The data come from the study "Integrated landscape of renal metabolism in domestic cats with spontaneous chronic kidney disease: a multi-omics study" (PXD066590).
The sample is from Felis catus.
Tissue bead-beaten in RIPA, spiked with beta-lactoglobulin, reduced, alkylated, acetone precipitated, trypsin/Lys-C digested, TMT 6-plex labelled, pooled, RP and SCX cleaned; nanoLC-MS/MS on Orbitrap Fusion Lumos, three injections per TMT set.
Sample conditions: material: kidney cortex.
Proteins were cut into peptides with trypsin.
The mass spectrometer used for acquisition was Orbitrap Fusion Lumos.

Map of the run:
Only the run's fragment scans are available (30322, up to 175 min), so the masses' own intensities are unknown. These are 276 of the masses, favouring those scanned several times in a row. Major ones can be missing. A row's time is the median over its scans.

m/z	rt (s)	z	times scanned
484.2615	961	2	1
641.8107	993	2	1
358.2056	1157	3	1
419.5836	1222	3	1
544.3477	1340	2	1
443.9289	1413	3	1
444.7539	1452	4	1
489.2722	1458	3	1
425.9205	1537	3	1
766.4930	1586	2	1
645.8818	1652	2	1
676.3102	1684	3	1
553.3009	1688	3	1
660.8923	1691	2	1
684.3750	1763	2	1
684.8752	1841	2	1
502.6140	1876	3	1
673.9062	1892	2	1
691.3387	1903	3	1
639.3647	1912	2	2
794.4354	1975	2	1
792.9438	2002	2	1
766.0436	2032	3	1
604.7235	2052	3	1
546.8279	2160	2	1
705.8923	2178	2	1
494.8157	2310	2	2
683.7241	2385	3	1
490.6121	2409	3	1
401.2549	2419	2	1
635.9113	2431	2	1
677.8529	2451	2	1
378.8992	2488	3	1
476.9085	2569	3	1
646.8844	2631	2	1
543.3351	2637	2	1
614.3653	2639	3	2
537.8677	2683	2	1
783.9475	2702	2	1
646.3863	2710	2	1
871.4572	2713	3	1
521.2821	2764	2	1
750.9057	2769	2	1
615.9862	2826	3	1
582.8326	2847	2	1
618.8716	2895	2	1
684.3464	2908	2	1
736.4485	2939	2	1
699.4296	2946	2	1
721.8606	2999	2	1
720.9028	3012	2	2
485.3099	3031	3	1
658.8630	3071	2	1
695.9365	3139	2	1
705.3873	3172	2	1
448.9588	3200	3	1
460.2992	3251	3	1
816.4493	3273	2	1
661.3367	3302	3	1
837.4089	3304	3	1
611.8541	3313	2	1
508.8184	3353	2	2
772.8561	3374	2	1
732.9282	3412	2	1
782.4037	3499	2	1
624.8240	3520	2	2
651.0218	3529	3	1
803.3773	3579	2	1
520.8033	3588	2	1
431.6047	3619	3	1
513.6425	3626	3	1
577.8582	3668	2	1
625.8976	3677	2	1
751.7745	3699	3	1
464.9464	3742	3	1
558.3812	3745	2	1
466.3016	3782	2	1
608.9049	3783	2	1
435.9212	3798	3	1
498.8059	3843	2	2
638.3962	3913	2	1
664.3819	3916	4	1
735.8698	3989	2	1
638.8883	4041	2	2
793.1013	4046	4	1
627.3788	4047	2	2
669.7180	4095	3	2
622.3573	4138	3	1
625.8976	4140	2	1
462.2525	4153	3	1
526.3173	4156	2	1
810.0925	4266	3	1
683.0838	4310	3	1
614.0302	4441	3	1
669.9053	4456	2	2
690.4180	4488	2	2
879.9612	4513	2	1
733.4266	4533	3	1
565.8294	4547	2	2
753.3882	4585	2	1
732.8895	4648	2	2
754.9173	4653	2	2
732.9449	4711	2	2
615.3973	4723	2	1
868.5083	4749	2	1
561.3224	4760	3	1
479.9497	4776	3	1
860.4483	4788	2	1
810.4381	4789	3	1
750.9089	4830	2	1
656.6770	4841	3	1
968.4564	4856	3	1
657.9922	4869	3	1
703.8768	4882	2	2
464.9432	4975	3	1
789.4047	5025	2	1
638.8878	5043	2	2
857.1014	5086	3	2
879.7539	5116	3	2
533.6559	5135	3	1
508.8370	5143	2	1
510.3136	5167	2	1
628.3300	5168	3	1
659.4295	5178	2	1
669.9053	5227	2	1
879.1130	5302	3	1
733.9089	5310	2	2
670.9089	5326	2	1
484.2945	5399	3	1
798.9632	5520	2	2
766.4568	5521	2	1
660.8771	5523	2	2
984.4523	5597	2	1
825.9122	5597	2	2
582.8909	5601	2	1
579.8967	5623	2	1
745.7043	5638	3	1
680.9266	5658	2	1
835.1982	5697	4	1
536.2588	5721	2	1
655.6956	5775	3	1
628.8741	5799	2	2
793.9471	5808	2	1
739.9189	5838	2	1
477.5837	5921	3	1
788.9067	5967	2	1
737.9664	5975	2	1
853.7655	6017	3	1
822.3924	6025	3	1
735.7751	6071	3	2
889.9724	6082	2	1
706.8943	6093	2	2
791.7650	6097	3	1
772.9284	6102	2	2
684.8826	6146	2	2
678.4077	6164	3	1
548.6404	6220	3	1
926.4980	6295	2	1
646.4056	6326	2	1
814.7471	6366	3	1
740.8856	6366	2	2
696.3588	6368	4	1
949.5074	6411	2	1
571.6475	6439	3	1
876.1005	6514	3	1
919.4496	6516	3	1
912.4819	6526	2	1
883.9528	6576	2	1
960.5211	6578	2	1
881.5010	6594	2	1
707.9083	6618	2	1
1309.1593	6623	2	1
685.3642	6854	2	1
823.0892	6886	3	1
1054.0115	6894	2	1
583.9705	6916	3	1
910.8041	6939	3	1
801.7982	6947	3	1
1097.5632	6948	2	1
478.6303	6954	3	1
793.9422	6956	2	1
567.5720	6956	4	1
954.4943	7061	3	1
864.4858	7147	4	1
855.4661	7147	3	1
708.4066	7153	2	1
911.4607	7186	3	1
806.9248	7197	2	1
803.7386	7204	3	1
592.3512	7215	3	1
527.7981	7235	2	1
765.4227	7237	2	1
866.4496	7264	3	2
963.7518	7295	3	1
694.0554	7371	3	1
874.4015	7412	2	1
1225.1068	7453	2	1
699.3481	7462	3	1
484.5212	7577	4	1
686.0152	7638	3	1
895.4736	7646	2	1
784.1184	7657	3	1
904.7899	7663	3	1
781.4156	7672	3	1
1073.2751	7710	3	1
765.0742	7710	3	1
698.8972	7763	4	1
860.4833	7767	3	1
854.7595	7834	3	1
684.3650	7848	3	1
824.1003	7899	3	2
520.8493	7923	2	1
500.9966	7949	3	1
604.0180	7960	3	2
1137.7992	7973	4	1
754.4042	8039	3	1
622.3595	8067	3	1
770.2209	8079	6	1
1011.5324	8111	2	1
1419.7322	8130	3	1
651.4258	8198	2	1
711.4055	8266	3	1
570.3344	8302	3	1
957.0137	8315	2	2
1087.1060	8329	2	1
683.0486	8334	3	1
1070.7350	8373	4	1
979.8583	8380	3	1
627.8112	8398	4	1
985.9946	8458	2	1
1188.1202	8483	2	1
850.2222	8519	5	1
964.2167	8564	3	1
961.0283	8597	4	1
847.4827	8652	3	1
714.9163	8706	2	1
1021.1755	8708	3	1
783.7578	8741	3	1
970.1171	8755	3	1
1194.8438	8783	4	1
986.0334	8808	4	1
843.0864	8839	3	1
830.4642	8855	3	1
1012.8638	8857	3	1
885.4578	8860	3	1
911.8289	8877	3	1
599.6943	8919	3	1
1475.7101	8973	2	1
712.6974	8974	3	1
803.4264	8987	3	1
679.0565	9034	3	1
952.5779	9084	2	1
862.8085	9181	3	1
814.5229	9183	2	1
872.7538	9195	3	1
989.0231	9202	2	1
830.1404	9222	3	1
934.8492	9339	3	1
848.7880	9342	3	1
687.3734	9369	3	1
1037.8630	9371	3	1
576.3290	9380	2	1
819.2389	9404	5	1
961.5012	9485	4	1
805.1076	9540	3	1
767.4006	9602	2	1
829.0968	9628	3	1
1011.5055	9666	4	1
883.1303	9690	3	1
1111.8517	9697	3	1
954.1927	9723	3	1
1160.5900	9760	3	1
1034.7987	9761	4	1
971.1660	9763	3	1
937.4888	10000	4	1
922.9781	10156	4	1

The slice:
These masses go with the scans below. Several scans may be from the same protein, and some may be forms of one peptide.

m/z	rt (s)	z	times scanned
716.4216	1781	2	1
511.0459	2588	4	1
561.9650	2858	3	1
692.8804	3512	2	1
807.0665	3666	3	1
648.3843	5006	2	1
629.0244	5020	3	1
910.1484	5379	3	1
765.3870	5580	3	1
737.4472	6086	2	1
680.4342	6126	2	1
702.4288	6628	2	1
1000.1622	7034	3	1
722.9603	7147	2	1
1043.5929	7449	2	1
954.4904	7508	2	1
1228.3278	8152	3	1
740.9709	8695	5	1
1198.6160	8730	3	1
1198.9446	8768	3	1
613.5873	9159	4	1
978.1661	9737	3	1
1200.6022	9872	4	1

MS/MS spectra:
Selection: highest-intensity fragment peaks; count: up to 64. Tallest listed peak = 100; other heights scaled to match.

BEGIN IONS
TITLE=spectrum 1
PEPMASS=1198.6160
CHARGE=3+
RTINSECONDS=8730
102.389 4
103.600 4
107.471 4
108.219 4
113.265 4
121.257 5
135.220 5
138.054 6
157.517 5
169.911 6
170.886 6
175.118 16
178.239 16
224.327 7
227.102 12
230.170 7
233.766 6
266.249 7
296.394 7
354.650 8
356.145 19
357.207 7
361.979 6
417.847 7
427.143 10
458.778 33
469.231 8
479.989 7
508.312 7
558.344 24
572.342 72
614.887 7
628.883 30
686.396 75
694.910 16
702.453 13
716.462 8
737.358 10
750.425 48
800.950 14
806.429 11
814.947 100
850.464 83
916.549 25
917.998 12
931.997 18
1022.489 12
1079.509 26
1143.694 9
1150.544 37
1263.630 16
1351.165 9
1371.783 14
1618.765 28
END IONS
Assignment: (tmt)-K(tmt)DVDVQIDQEAYLPEEIAGGVEIYNGDR
Reliability: 99%
Ion assignments:
y1 175.118
internal-PE 227.102
whole tag 230.170
internal-PEE 356.145
b4^2 458.778
internal-LPEE 469.231
b5^2 508.312
b6^2 572.342
b7^2 628.883
b8^2 686.396
b2 702.453
y6 737.358
b9^2 750.425
b10-17^2 806.429
b10^2 814.947
b11^2 850.464
b4 916.549
b12^2 931.997
y9 1022.489
y10 1079.509
y11 1150.544
y12 1263.630
b8 1371.783
y15 1618.765

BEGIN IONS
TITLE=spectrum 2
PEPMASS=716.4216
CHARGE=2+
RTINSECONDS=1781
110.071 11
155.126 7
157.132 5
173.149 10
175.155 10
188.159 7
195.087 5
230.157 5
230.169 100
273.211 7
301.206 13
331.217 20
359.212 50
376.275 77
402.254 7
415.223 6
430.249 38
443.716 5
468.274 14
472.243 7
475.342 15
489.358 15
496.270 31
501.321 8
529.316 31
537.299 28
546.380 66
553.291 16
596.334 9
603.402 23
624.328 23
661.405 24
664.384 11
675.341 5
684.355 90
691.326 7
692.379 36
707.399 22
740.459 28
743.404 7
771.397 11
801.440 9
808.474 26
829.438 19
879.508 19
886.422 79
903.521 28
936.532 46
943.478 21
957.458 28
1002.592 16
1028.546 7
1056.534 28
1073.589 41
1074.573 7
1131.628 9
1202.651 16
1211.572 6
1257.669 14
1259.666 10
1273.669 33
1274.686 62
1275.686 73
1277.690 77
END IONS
Assignment: (tmt)-AEVYHNLK(tmt)
Reliability: 99%
Ion assignments:
imm(H) 110.071
whole tag 230.169
a1 273.211
b1 301.206
y1 376.275
a2 402.254
b5^2 415.223
b2 430.249
b6^2 472.243
y2 489.358
a3 501.321
b3 529.316
y3 603.402
a4 664.384
b4 692.379
y4 740.459
a5 801.440
b5 829.438
y5 903.521
b6 943.478
y6 1002.592
y7 1131.628

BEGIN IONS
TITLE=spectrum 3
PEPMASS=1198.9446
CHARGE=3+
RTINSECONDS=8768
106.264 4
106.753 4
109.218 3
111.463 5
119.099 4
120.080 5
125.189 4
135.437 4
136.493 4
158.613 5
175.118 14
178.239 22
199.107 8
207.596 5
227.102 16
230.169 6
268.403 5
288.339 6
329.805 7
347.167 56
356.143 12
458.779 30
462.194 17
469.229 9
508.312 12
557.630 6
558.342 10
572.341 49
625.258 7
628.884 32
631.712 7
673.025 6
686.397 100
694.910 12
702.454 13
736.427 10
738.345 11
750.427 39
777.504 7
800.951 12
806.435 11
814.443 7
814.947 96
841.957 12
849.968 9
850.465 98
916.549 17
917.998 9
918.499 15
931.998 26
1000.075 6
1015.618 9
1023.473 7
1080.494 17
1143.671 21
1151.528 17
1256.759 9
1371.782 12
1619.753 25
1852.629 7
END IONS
Compared with scan 1, the neutral mass is about 0.99 Da heavier. Shared peaks include scan 1's b7^2, b8, b8^2, b9^2, b10^2, b11^2, b12^2 and y1. Moved by the same mass: that scan's y6 to 738.345, y9 to 1023.473, y10 to 1080.494, y11 to 1151.528, y15 to 1619.753.
Assignment: (tmt)-K(tmt)DVDVQIDQEAYLPEEIAGGVEIYN(deam)GDR
Reliability: 99%
Ion assignments:
y1 175.118
internal-PE-28 199.107
internal-PE 227.102
whole tag 230.169
y3 347.167
internal-PEE 356.143
b4^2 458.779
y4 462.194
internal-LPEE 469.229
b5^2 508.312
b6^2 572.341
y5 625.258
b7^2 628.884
b8^2 686.397
b2 702.454
y6 738.345
b9^2 750.427
b10-17^2 806.435
b10^2 814.947
b11-17^2 841.957
b11^2 850.465
b4 916.549
b12^2 931.998
b5 1015.618
y9 1023.473
y10 1080.494
b6 1143.671
y11 1151.528
b7 1256.759
b8 1371.782
y15 1619.753

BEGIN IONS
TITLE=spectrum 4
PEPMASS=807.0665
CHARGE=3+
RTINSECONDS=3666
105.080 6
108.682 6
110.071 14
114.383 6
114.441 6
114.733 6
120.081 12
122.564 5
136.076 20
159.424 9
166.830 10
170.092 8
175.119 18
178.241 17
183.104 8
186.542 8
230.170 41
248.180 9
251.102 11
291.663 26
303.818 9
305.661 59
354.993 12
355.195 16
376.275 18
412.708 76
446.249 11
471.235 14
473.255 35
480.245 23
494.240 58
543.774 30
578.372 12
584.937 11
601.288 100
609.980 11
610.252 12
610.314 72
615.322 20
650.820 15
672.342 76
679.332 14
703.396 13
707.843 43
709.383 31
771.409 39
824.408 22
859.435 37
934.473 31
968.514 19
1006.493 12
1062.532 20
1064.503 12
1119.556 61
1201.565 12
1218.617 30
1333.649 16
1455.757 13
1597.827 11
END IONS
Assignment: (tmt)-NEHVN(deam)YVDVGGAYVGPTQNR
Reliability: 99%
Ion assignments:
imm(H) 110.071
imm(Y) 136.076
y1 175.119
whole tag 230.170
b3^2 305.661
b4^2 355.195
b5^2 412.708
b2 473.255
b6^2 494.240
b7^2 543.774
b8^2 601.288
b3 610.314
y5 615.322
b9^2 650.820
y6 672.342
b10^2 679.332
b11^2 707.843
b4 709.383
y7 771.409
b5 824.408
y8 934.473
y10 1062.532
y11 1119.556
b8 1201.565
y12 1218.617
y13 1333.649

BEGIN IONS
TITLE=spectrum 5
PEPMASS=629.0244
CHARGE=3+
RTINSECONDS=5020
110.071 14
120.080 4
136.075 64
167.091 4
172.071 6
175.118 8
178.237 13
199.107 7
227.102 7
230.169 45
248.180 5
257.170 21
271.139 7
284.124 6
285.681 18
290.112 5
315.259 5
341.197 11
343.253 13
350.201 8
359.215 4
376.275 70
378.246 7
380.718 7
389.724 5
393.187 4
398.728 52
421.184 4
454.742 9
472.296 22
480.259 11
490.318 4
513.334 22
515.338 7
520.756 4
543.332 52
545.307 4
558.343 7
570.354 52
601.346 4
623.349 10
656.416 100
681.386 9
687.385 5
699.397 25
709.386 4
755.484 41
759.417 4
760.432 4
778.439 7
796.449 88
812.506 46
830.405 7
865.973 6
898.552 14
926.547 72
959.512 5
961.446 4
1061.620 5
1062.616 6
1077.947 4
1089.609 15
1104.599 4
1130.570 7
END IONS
Assignment: (tmt)-IEAIVGNYPEGHK(tmt)
Reliability: 99%
Ion assignments:
imm(H) 110.071
imm(Y) 136.075
internal-GN 172.071
internal-PE-28 199.107
internal-PE 227.102
whole tag 230.169
y2^2 257.170
internal-VGN 271.139
internal-PEG 284.124
y3^2 285.681
a1 315.259
y4-18^2 341.197
b1 343.253
y4^2 350.201
y1 376.275
y5-18^2 389.724
y5^2 398.728
internal-PEGH 421.184
b2 472.296
y6^2 480.259
y2 513.334
a3 515.338
b3 543.332
y3 570.354
prec-17^3 623.349
b4 656.416
y4-18 681.386
y4 699.397
b5 755.484
y5-18 778.439
y5 796.449
b6 812.506
a7 898.552
b7 926.547
y6 959.512
a8 1061.620
a8+i 1062.616
b8 1089.609
y8 1130.570

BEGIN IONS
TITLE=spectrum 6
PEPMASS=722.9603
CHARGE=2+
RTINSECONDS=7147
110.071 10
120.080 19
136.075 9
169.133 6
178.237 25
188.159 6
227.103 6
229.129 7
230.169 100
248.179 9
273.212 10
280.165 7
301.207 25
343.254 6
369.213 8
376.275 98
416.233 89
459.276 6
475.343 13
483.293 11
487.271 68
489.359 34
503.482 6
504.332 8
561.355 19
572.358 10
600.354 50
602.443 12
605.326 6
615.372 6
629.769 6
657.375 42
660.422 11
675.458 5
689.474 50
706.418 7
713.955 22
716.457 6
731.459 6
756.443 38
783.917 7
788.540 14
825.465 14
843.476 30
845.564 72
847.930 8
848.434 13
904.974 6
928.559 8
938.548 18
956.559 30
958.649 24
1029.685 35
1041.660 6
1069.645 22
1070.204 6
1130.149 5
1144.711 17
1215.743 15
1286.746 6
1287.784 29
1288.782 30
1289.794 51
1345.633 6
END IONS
Assignment: (tmt)-ADASIRLLK(tmt)
Reliability: 65%
Ion assignments:
whole tag 230.169
a1 273.212
b1 301.207
y1 376.275
b2 416.233
a3 459.276
b3 487.271
y2 489.359
y3 602.443
prec-18^2 713.955
b6-18 825.465
b6 843.476
a7 928.559
b7-18 938.548
b7 956.559
y6 958.649
y7 1029.685
a8 1041.660
b8 1069.645
y8 1144.711

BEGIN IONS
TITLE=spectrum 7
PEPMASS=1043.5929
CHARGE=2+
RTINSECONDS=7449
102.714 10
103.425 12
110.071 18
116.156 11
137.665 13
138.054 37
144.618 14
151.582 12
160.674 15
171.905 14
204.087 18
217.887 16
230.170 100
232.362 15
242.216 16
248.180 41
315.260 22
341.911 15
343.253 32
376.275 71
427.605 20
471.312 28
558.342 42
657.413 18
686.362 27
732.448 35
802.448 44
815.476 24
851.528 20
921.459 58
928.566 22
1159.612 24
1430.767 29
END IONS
Assignment: (tmt)-LGASVTGIDPVDENIK(tmt)
Reliability: 99%
Ion assignments:
whole tag 230.170
a1 315.260
b1 343.253
y1 376.275
b3 471.312
b4 558.342
b5 657.413
y4 732.448
b7 815.476
b8 928.566

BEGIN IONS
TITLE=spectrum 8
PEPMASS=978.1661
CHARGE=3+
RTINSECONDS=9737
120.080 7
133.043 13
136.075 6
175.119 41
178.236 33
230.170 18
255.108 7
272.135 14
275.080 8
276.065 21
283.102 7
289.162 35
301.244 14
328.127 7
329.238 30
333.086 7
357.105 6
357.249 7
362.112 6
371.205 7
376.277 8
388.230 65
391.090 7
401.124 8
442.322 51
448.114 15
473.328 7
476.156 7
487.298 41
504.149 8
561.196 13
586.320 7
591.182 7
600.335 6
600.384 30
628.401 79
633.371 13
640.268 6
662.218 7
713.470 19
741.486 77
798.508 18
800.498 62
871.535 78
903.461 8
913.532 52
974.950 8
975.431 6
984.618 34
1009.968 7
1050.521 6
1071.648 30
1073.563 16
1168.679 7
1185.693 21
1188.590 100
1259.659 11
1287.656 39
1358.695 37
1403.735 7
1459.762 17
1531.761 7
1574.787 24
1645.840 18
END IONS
Assignment: (tmt)-VLWLGDC(cam)DVAN(deam)GGC(cam)NSLASLLVVNR
Reliability: 98%
Ion assignments:
imm(C(cam)) 133.043
y1 175.119
whole tag 230.170
y2-17 272.135
internal-C(cam)N 275.080
internal-DC(cam) 276.065
y2 289.162
a1 301.244
b1 329.238
internal-GDC(cam) 333.086
internal-C(cam)NS 362.112
y3-17 371.205
y3 388.230
internal-DC(cam)D 391.090
b2 442.322
internal-GDC(cam)D 448.114
y4 487.298
y5 600.384
b3 628.401
y6 713.470
b4 741.486
b5 798.508
y7 800.498
y8 871.535
b6 913.532
y9 984.618
y10 1071.648
b7 1073.563
y11 1185.693
b8 1188.590
a9 1259.659
b9 1287.656
b10 1358.695
y14 1459.762
y15 1574.787
y16 1645.840

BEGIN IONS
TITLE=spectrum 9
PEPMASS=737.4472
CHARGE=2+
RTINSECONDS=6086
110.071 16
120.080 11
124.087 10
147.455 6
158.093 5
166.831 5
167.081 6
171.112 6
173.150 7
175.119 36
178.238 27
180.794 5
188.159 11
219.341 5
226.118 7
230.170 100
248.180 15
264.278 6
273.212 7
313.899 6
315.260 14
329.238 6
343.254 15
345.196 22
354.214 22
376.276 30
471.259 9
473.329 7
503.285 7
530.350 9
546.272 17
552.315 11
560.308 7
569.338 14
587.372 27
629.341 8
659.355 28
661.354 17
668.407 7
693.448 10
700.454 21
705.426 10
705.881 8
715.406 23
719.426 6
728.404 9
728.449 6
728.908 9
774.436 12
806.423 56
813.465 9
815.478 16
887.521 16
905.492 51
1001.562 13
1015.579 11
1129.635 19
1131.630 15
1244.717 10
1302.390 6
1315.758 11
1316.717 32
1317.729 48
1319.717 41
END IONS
Assignment: (tmt)-LC(cam)GTILGGPK(tmt)
Reliability: 99%
Ion assignments:
whole tag 230.170
a1 315.260
b1 343.254
y1 376.276
y2 473.329
b2 503.285
y3 530.350
b3 560.308
y4 587.372
b4 661.354
y5 700.454
prec-18^2 728.449
b5 774.436
b6 887.521
b8 1001.562
y9 1131.630

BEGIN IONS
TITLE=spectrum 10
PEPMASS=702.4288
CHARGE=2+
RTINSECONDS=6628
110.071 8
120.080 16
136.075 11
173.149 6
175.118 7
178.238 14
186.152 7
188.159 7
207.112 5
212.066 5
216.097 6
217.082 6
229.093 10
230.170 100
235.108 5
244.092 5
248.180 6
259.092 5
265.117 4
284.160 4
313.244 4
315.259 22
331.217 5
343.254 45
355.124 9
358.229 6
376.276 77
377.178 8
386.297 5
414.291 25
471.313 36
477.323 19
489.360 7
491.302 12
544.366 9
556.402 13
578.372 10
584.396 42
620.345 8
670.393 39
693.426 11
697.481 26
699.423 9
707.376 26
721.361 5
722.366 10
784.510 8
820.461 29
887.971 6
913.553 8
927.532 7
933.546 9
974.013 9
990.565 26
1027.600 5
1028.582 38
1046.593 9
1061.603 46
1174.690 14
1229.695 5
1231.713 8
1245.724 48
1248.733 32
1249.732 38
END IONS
Assignment: (tmt)-LGALDIDTK(tmt)
Reliability: 95%
Also possible: (tmt)-LAGLDIDTK(tmt) - 5%
Two adjacent residues could be the other way round.
Ion assignments (first sequence):
whole tag 230.170
a1 315.259
b1 343.254
y1 376.276
b3 471.313
y2 477.323
a4 556.402
b4 584.396
prec-18^2 693.426
b5 699.423
y5 820.461
b7 927.532
y6 933.546
b8 1028.582
y8 1061.603

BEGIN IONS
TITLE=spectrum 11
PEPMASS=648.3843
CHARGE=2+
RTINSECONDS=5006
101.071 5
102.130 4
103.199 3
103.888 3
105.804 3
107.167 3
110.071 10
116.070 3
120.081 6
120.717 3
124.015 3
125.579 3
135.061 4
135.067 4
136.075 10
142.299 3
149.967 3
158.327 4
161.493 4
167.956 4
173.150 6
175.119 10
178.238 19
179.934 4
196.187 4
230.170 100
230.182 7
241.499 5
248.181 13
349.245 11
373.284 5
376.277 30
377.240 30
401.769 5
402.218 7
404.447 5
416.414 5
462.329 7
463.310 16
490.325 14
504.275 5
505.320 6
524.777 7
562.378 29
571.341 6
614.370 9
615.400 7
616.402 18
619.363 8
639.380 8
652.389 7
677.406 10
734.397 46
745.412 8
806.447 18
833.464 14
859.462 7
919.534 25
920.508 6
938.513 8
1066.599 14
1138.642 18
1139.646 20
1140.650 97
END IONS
Assignment: (tmt)-FIEDVSK(tmt)
Reliability: 99%
Ion assignments:
imm(F) 120.081
whole tag 230.170
a1 349.245
y1 376.277
b1 377.240
a2 462.329
y2 463.310
b2 490.325
y3 562.378
b3 619.363
prec-18^2 639.380
y4 677.406
b4 734.397
y5 806.447
b5 833.464
y6 919.534

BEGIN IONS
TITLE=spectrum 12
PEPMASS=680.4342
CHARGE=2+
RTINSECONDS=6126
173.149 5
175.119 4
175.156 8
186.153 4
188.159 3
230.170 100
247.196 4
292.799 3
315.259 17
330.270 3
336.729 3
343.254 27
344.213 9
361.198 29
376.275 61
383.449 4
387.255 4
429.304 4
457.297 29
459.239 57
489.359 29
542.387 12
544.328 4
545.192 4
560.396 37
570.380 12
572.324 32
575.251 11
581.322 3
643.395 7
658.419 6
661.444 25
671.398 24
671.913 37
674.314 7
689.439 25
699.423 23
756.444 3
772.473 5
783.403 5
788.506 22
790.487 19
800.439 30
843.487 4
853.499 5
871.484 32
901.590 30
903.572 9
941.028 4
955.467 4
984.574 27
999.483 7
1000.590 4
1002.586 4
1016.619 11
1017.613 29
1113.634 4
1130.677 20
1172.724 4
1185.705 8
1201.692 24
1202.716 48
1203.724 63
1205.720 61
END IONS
Assignment: (tmt)-LNIETAIK(tmt)
Reliability: 99%
Ion assignments:
whole tag 230.170
a1 315.259
b1 343.254
y1 376.275
a2 429.304
b2 457.297
y2 489.359
a3 542.387
y3 560.396
b3 570.380
y4 661.444
b4 699.423
y5-18 772.473
y5 790.487
b6-18 853.499
y6 903.572
y7-17 1000.590
y7 1017.613

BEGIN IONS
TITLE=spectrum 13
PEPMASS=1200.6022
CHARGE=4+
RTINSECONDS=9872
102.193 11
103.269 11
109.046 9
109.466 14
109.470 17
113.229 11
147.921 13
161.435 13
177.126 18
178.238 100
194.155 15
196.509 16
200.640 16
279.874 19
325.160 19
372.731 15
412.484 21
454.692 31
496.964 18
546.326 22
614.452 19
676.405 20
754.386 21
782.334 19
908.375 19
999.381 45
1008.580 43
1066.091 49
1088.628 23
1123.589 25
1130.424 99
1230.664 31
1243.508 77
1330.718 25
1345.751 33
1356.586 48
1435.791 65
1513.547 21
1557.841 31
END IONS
Assignment: (tmt)-NDYC(cam)GC(cam)MIIQDEEAPISITLDDTK(tmt)PDGSLPAIMGFILAR with an M+1 precursor
Reliability: 90%
Ion assignments:
y6 676.405
b4 782.334
b6 999.381
y17^2 1008.580
y18^2 1066.091
y10 1088.628
y19^2 1123.589
b7 1130.424
y21^2 1230.664
b8 1243.508
y23^2 1330.718
y13 1345.751
b9 1356.586
y25^2 1435.791
y15 1557.841

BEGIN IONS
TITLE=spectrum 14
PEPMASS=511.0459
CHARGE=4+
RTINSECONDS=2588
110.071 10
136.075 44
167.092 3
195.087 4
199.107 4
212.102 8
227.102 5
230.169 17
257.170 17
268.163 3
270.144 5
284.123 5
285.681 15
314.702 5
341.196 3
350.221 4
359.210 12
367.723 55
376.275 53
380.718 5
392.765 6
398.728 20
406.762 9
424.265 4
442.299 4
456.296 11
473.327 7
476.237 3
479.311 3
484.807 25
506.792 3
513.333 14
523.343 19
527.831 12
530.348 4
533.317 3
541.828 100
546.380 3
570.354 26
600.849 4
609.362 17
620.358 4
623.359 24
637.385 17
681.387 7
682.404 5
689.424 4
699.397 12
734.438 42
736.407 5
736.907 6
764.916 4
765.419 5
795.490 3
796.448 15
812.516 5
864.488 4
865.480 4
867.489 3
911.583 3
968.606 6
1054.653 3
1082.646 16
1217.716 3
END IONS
Relative to scan 5, the neutral mass is about 156.10 Da heavier. The peaks in common include scan 5's y1, y2, y2^2, y3, y3^2, y4, y5 and y5^2. Moved by the same mass: scan 5's b4 to 812.516 (b5 here), b5 to 911.583 (b6 here), b6 to 968.606 (b7 here), b7 to 1082.646 (b8 here).
Assignment: (tmt)-RIEAIVGNYPEGHK(tmt)
Reliability: 99%
Ion assignments:
imm(H) 110.071
imm(Y) 136.075
internal-GH-28 167.092
internal-GH 195.087
internal-PE-28 199.107
internal-PE 227.102
whole tag 230.169
y2^2 257.170
internal-PEG 284.123
y3^2 285.681
b3^2 314.702
y4-18^2 341.196
b4^2 350.221
y1 376.275
y5^2 398.728
b5^2 406.762
b6^2 456.296
b7^2 484.807
prec-17^4 506.792
y2 513.333
b8-17^2 533.317
b8^2 541.828
y3 570.354
b9^2 623.359
y4-18 681.387
b4-17 682.404
y4 699.397
b11^2 736.407
b11^2+i 736.907
b12^2 764.916
b12^2+i 765.419
b5-17 795.490
y5 796.448
b5 812.516
b6 911.583
b7 968.606
a8 1054.653
b8 1082.646

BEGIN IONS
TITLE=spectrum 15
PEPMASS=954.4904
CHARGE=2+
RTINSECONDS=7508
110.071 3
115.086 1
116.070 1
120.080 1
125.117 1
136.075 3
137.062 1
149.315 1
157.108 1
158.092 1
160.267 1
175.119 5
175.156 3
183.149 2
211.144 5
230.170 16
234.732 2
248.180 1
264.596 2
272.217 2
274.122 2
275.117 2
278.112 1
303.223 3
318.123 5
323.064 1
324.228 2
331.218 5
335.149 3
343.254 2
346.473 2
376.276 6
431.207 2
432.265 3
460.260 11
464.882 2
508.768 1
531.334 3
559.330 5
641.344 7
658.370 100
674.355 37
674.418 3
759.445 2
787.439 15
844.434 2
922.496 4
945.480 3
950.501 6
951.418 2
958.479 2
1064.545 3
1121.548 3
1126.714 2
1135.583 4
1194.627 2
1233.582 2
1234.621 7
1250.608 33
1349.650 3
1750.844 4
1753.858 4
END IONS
Assignment: (tmt)-TEVDIYNADPLIC(cam)R
Reliability: 99%
Ion assignments:
imm(Y) 136.075
y1-18 157.108
y1-17 158.092
y1 175.119
internal-PL-28 183.149
internal-PL 211.144
whole tag 230.170
internal-IC(cam) 274.122
internal-YN 278.112
a1 303.223
y2-17 318.123
internal-PLI 324.228
b1 331.218
y2 335.149
y3-17 431.207
a2 432.265
b2 460.260
a3 531.334
b3 559.330
y5-17 641.344
y5 658.370
b4 674.355
a5 759.445
b5 787.439
y7 844.434
a6 922.496
prec-18^2 945.480
b6 950.501
y8 958.479
b7 1064.545
y9 1121.548
b8 1135.583
b9-17 1233.582
y10 1234.621
b9 1250.608
y11 1349.650

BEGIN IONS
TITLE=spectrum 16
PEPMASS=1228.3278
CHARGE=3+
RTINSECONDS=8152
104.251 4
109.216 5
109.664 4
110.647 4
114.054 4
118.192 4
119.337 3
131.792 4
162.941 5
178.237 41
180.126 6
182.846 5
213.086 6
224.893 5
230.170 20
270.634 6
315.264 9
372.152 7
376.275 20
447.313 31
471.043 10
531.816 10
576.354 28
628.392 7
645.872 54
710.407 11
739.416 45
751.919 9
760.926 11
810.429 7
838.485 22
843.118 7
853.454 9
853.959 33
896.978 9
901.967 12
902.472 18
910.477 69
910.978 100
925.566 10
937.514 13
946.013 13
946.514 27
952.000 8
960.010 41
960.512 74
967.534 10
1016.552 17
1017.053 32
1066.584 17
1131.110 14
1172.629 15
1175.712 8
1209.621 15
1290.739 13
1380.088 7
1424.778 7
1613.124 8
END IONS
Assignment: (tmt)-LERPVTHIDQTGENVLVETLNQEVYEAK(tmt)
Reliability: 99%
Ion assignments:
y1-17^2 180.126
whole tag 230.170
internal-NQE 372.152
y1 376.275
y2 447.313
b7^2 531.816
y3 576.354
b3 628.392
b9^2 645.872
y4 739.416
y5 838.485
b13^2 853.454
b14-17^2 901.967
b14-17^2+i 902.472
b14^2 910.477
b14^2+i 910.978
b6 925.566
b15^2 960.010
b15^2+i 960.512
y6 967.534
b16^2 1016.552
b16^2+i 1017.053
b19-17^2 1172.629
b8 1175.712
y8 1209.621
b9 1290.739

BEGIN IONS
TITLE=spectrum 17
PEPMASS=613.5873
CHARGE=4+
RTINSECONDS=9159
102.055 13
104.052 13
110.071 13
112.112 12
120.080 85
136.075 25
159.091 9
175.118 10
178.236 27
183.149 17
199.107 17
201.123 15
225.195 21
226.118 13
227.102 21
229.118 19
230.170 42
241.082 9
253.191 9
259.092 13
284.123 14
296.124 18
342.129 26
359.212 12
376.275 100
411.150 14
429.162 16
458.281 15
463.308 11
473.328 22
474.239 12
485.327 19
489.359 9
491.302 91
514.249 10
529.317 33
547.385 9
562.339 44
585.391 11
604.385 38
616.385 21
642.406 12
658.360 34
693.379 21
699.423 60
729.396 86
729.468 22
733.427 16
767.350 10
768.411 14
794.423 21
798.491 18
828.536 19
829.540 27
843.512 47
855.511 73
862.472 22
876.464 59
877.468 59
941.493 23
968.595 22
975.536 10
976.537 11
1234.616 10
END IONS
Assignment: (tmt)-EVALGVGIPEDSIFTMADK(tmt) with an M+1 precursor
Reliability: 99%
Ion assignments:
imm(E) 102.055
imm(M) 104.052
imm(F) 120.080
internal-PE-28 199.107
internal-SI 201.123
internal-PE 227.102
whole tag 230.170
internal-PED 342.129
b1 359.212
y1 376.275
internal-PEDS 429.162
b2 458.281
y2 491.302
b3 529.317
y3 562.339
b4 642.406
y4 693.379
b5 699.423
y5 794.423
b6 798.491
b7 855.511
y14^2 876.464
y6 941.493
b8 968.595

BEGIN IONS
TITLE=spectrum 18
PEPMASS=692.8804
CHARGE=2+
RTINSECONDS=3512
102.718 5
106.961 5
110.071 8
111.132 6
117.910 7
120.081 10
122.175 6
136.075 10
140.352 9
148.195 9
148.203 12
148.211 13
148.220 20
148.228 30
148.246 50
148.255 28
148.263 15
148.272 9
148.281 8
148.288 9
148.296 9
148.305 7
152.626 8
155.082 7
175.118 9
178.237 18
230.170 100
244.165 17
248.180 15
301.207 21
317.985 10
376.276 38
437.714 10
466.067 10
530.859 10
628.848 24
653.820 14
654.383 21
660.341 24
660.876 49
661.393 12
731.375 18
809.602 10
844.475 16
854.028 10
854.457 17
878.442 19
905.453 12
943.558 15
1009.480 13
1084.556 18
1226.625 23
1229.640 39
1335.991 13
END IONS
Assignment: (tmt)-ATQ(deam)EAFMK(tmt)
Reliability: 98%
Ion assignments:
imm(F) 120.081
whole tag 230.170
b1 301.207
y1 376.276
y3 654.383
b4 660.341
b5 731.375
y5 854.457
b6 878.442
b7 1009.480
y7 1084.556

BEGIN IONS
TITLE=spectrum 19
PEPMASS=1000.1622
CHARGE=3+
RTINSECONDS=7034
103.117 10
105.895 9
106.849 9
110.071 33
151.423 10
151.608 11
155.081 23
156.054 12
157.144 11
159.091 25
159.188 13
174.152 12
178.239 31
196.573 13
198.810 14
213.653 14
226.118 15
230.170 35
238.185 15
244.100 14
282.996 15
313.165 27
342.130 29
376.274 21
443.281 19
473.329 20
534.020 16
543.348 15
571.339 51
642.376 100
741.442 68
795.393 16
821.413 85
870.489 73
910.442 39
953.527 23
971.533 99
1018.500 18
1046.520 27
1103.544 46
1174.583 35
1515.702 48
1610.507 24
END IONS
Assignment: (tmt)-AAAQAVETPGWTAPEDAGPQPGSYEIR
Reliability: 90%
Ion assignments:
internal-PG 155.081
imm(W) 159.091
internal-PQ 226.118
whole tag 230.170
internal-PED 342.130
b3 443.281
a4 543.348
b4 571.339
b5 642.376
b6 741.442
y7 821.413
b7 870.489
b8-18 953.527
b8 971.533
y9 1046.520
y10 1103.544
y11 1174.583
y14 1515.702

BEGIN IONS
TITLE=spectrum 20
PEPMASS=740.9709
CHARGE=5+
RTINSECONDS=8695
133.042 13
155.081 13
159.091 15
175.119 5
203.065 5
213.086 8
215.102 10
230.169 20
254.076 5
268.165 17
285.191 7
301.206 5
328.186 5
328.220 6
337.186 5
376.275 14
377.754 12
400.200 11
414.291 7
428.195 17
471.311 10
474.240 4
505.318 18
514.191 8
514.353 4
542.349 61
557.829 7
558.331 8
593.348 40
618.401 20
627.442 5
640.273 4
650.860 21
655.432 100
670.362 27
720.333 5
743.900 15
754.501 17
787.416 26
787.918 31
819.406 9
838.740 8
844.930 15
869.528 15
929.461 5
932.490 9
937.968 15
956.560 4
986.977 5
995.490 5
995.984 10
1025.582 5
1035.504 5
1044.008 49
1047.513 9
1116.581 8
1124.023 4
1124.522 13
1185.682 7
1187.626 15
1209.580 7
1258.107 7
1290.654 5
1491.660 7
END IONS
Assignment: (tmt)-ALGALVDSC(cam)APGLC(cam)PDWDSWDASK(tmt)PVNNAR
Reliability: 99%
Ion assignments:
imm(C(cam)) 133.042
internal-PG 155.081
imm(W) 159.091
y1 175.119
internal-DS 203.065
internal-PD 213.086
internal-VD 215.102
whole tag 230.169
internal-PGL 268.165
b1 301.206
internal-LVD 328.186
b2 414.291
internal-PGLC(cam) 428.195
b3 471.311
y4 474.240
internal-PDWD 514.191
a4 514.353
b4 542.349
y8^2 557.829
y8^2+i 558.331
y9^2 593.348
a5 627.442
internal-PGLC(cam)PD 640.273
y10^2 650.860
b5 655.432
y6 670.362
y11^2 743.900
b6 754.501
y12^2 787.416
y12^2+i 787.918
y20^3 838.740
y13^2 844.930
b7 869.528
y14-17^2 929.461
y14^2 937.968
b8 956.560
y15-17^2 986.977
y15^2 995.490
y15^2+i 995.984
y16-17^2 1035.504
y16^2 1044.008
b9 1116.581
y17^2 1124.023
y9 1185.682
b10 1187.626

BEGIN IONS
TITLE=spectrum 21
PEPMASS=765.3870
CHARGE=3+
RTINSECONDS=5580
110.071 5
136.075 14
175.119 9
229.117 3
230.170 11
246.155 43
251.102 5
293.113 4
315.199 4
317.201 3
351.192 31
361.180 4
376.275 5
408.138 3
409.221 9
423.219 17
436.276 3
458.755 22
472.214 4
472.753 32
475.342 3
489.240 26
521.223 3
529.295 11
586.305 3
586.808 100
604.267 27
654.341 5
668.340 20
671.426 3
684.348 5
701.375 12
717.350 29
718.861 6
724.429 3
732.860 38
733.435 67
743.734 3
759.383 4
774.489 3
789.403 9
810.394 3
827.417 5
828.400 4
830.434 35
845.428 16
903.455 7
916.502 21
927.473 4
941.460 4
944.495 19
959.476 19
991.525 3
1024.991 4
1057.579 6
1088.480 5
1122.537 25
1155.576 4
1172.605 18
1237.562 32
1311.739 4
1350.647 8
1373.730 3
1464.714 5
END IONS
Assignment: (tmt)-RAEDGSVIDYELIDQDAR
Reliability: 99%
Ion assignments:
imm(Y) 136.075
y1 175.119
internal-ID 229.117
whole tag 230.170
y2 246.155
internal-YE 293.113
b4^2 351.192
y3 361.180
internal-DYE 408.138
b6^2 423.219
y4-17 472.214
b7^2 472.753
y4 489.240
internal-IDYE 521.223
b8^2 529.295
b9^2 586.808
y5 604.267
b10^2 668.340
b4-17 684.348
b4 701.375
y6 717.350
b11^2 732.860
prec-18^3 759.383
b12^2 789.403
b6-18 827.417
b6-17 828.400
y7 830.434
b6 845.428
b14^2 903.455
a7 916.502
b7-17 927.473
y8-18 941.460
b7 944.495
y8 959.476
b16^2 1024.991
b8 1057.579
y9 1122.537
b9-17 1155.576
b9 1172.605
y10 1237.562
y11 1350.647
b11 1464.714

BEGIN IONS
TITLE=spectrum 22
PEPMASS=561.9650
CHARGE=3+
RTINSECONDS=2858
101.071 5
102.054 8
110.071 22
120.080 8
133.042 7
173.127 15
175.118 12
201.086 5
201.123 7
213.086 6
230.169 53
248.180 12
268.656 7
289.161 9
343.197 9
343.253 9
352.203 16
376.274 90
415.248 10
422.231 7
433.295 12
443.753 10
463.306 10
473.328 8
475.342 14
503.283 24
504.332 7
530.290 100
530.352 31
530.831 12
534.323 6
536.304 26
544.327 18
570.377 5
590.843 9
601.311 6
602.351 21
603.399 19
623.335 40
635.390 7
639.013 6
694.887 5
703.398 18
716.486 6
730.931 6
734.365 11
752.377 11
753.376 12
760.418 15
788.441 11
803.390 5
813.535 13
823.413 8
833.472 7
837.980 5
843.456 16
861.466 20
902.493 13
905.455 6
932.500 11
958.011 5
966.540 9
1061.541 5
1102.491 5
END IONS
Assignment: (tmt)-LC(cam)VTGTAESC(cam)K(tmt)
Reliability: 99%
Ion assignments:
imm(E) 102.054
imm(C(cam)) 133.042
whole tag 230.169
y2^2 268.656
b1 343.253
y1 376.274
b2 503.283
y2 536.304
b3 602.351
y3 623.335
b4 703.398
y4-18 734.365
y4 752.377
b5 760.418
y5 823.413
a6 833.472
b6-18 843.456
b6 861.466
b7 932.500
b8 1061.541

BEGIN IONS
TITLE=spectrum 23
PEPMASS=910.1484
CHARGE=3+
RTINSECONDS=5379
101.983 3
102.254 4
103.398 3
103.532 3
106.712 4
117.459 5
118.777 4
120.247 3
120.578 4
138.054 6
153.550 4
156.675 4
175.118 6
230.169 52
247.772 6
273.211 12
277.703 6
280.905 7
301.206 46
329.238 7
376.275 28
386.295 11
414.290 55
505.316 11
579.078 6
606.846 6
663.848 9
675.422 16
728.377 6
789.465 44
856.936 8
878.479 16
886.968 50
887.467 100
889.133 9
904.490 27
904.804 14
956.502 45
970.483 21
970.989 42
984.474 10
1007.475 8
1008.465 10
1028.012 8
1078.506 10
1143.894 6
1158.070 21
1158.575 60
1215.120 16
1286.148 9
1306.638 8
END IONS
Assignment: (tmt)-ALPC(cam)AVDVRDEQQIN(deam)NAVEK(tmt)
Reliability: 40%
Ion assignments:
whole tag 230.169
a1 273.211
b1 301.206
y1 376.275
a2 386.295
b2 414.290
y2 505.316
b10^2 663.848
y4 675.422
b11^2 728.377
y5 789.465
y13^2 886.968
y6-17 887.467
y6 904.490
b7 956.502
b15^2 970.483
b15^2+i 970.989
y18^2 1158.070

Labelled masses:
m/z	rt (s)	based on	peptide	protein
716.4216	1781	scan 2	(tmt)-AEVYHNLK(tmt)	ENO1
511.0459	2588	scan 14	(tmt)-RIEAIVGNYPEGHK(tmt)	NDUFV2
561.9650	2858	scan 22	(tmt)-LC(cam)VTGTAESC(cam)K(tmt)	XDH
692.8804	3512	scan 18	(tmt)-ATQ(deam)EAFMK(tmt)	ALDOB
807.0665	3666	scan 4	(tmt)-NEHVN(deam)YVDVGGAYVGPTQNR	MAOA
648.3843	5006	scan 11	(tmt)-FIEDVSK(tmt)	ASS1
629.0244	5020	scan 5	(tmt)-IEAIVGNYPEGHK(tmt)	NDUFV2
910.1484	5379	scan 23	(tmt)-ALPC(cam)AVDVRDEQQIN(deam)NAVEK(tmt) (only a guess)	HSDL2, if the peptide is right
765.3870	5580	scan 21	(tmt)-RAEDGSVIDYELIDQDAR	ANXA2
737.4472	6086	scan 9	(tmt)-LC(cam)GTILGGPK(tmt)	CTSB
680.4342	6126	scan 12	(tmt)-LNIETAIK(tmt)	ANXA2
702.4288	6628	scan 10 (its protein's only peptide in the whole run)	(tmt)-LGALDIDTK(tmt)	WDR43 (rests on one peptide)
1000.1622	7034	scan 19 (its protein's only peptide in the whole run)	(tmt)-AAAQAVETPGWTAPEDAGPQPGSYEIR	HEBP2 (rests on one peptide)
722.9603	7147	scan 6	(tmt)-ADASIRLLK(tmt) (uncertain)	-
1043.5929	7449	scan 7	(tmt)-LGASVTGIDPVDENIK(tmt)	COQ3
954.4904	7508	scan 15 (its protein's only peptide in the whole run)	(tmt)-TEVDIYNADPLIC(cam)R	MGLL (rests on one peptide)
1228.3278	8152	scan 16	(tmt)-LERPVTHIDQTGENVLVETLNQEVYEAK(tmt)	MAOB
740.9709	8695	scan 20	(tmt)-ALGALVDSC(cam)APGLC(cam)PDWDSWDASK(tmt)PVNNAR	FLNA
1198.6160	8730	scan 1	(tmt)-K(tmt)DVDVQIDQEAYLPEEIAGGVEIYNGDR	ATP6V1E1
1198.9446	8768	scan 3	(tmt)-K(tmt)DVDVQIDQEAYLPEEIAGGVEIYN(deam)GDR	ATP6V1E1
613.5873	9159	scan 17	(tmt)-EVALGVGIPEDSIFTMADK(tmt) with an M+1 precursor	AMBP
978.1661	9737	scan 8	(tmt)-VLWLGDC(cam)DVAN(deam)GGC(cam)NSLASLLVVNR	RNH1
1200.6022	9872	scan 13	(tmt)-NDYC(cam)GC(cam)MIIQDEEAPISITLDDTK(tmt)PDGSLPAIMGFILAR with an M+1 precursor	MAOA

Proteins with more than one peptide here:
- Scans 4 and 13: 2 peptides of Amine oxidase (MAOA, A0ABI7VTN5). These scans cover residues 656-675 and 917-955 of its 1126 residues.
- Scans 5 and 14: 2 peptides of NADH dehydrogenase [ubiquinone] flavoprotein 2, mitochondrial (NDUFV2, A0ABI7WAG3). These scans cover residues 40-53 of its 227 residues.
- Scans 12 and 21: 2 peptides of Annexin (ANXA2, A0ABI8A2I2). These scans cover residues 68-75 and 207-224 of its 367 residues.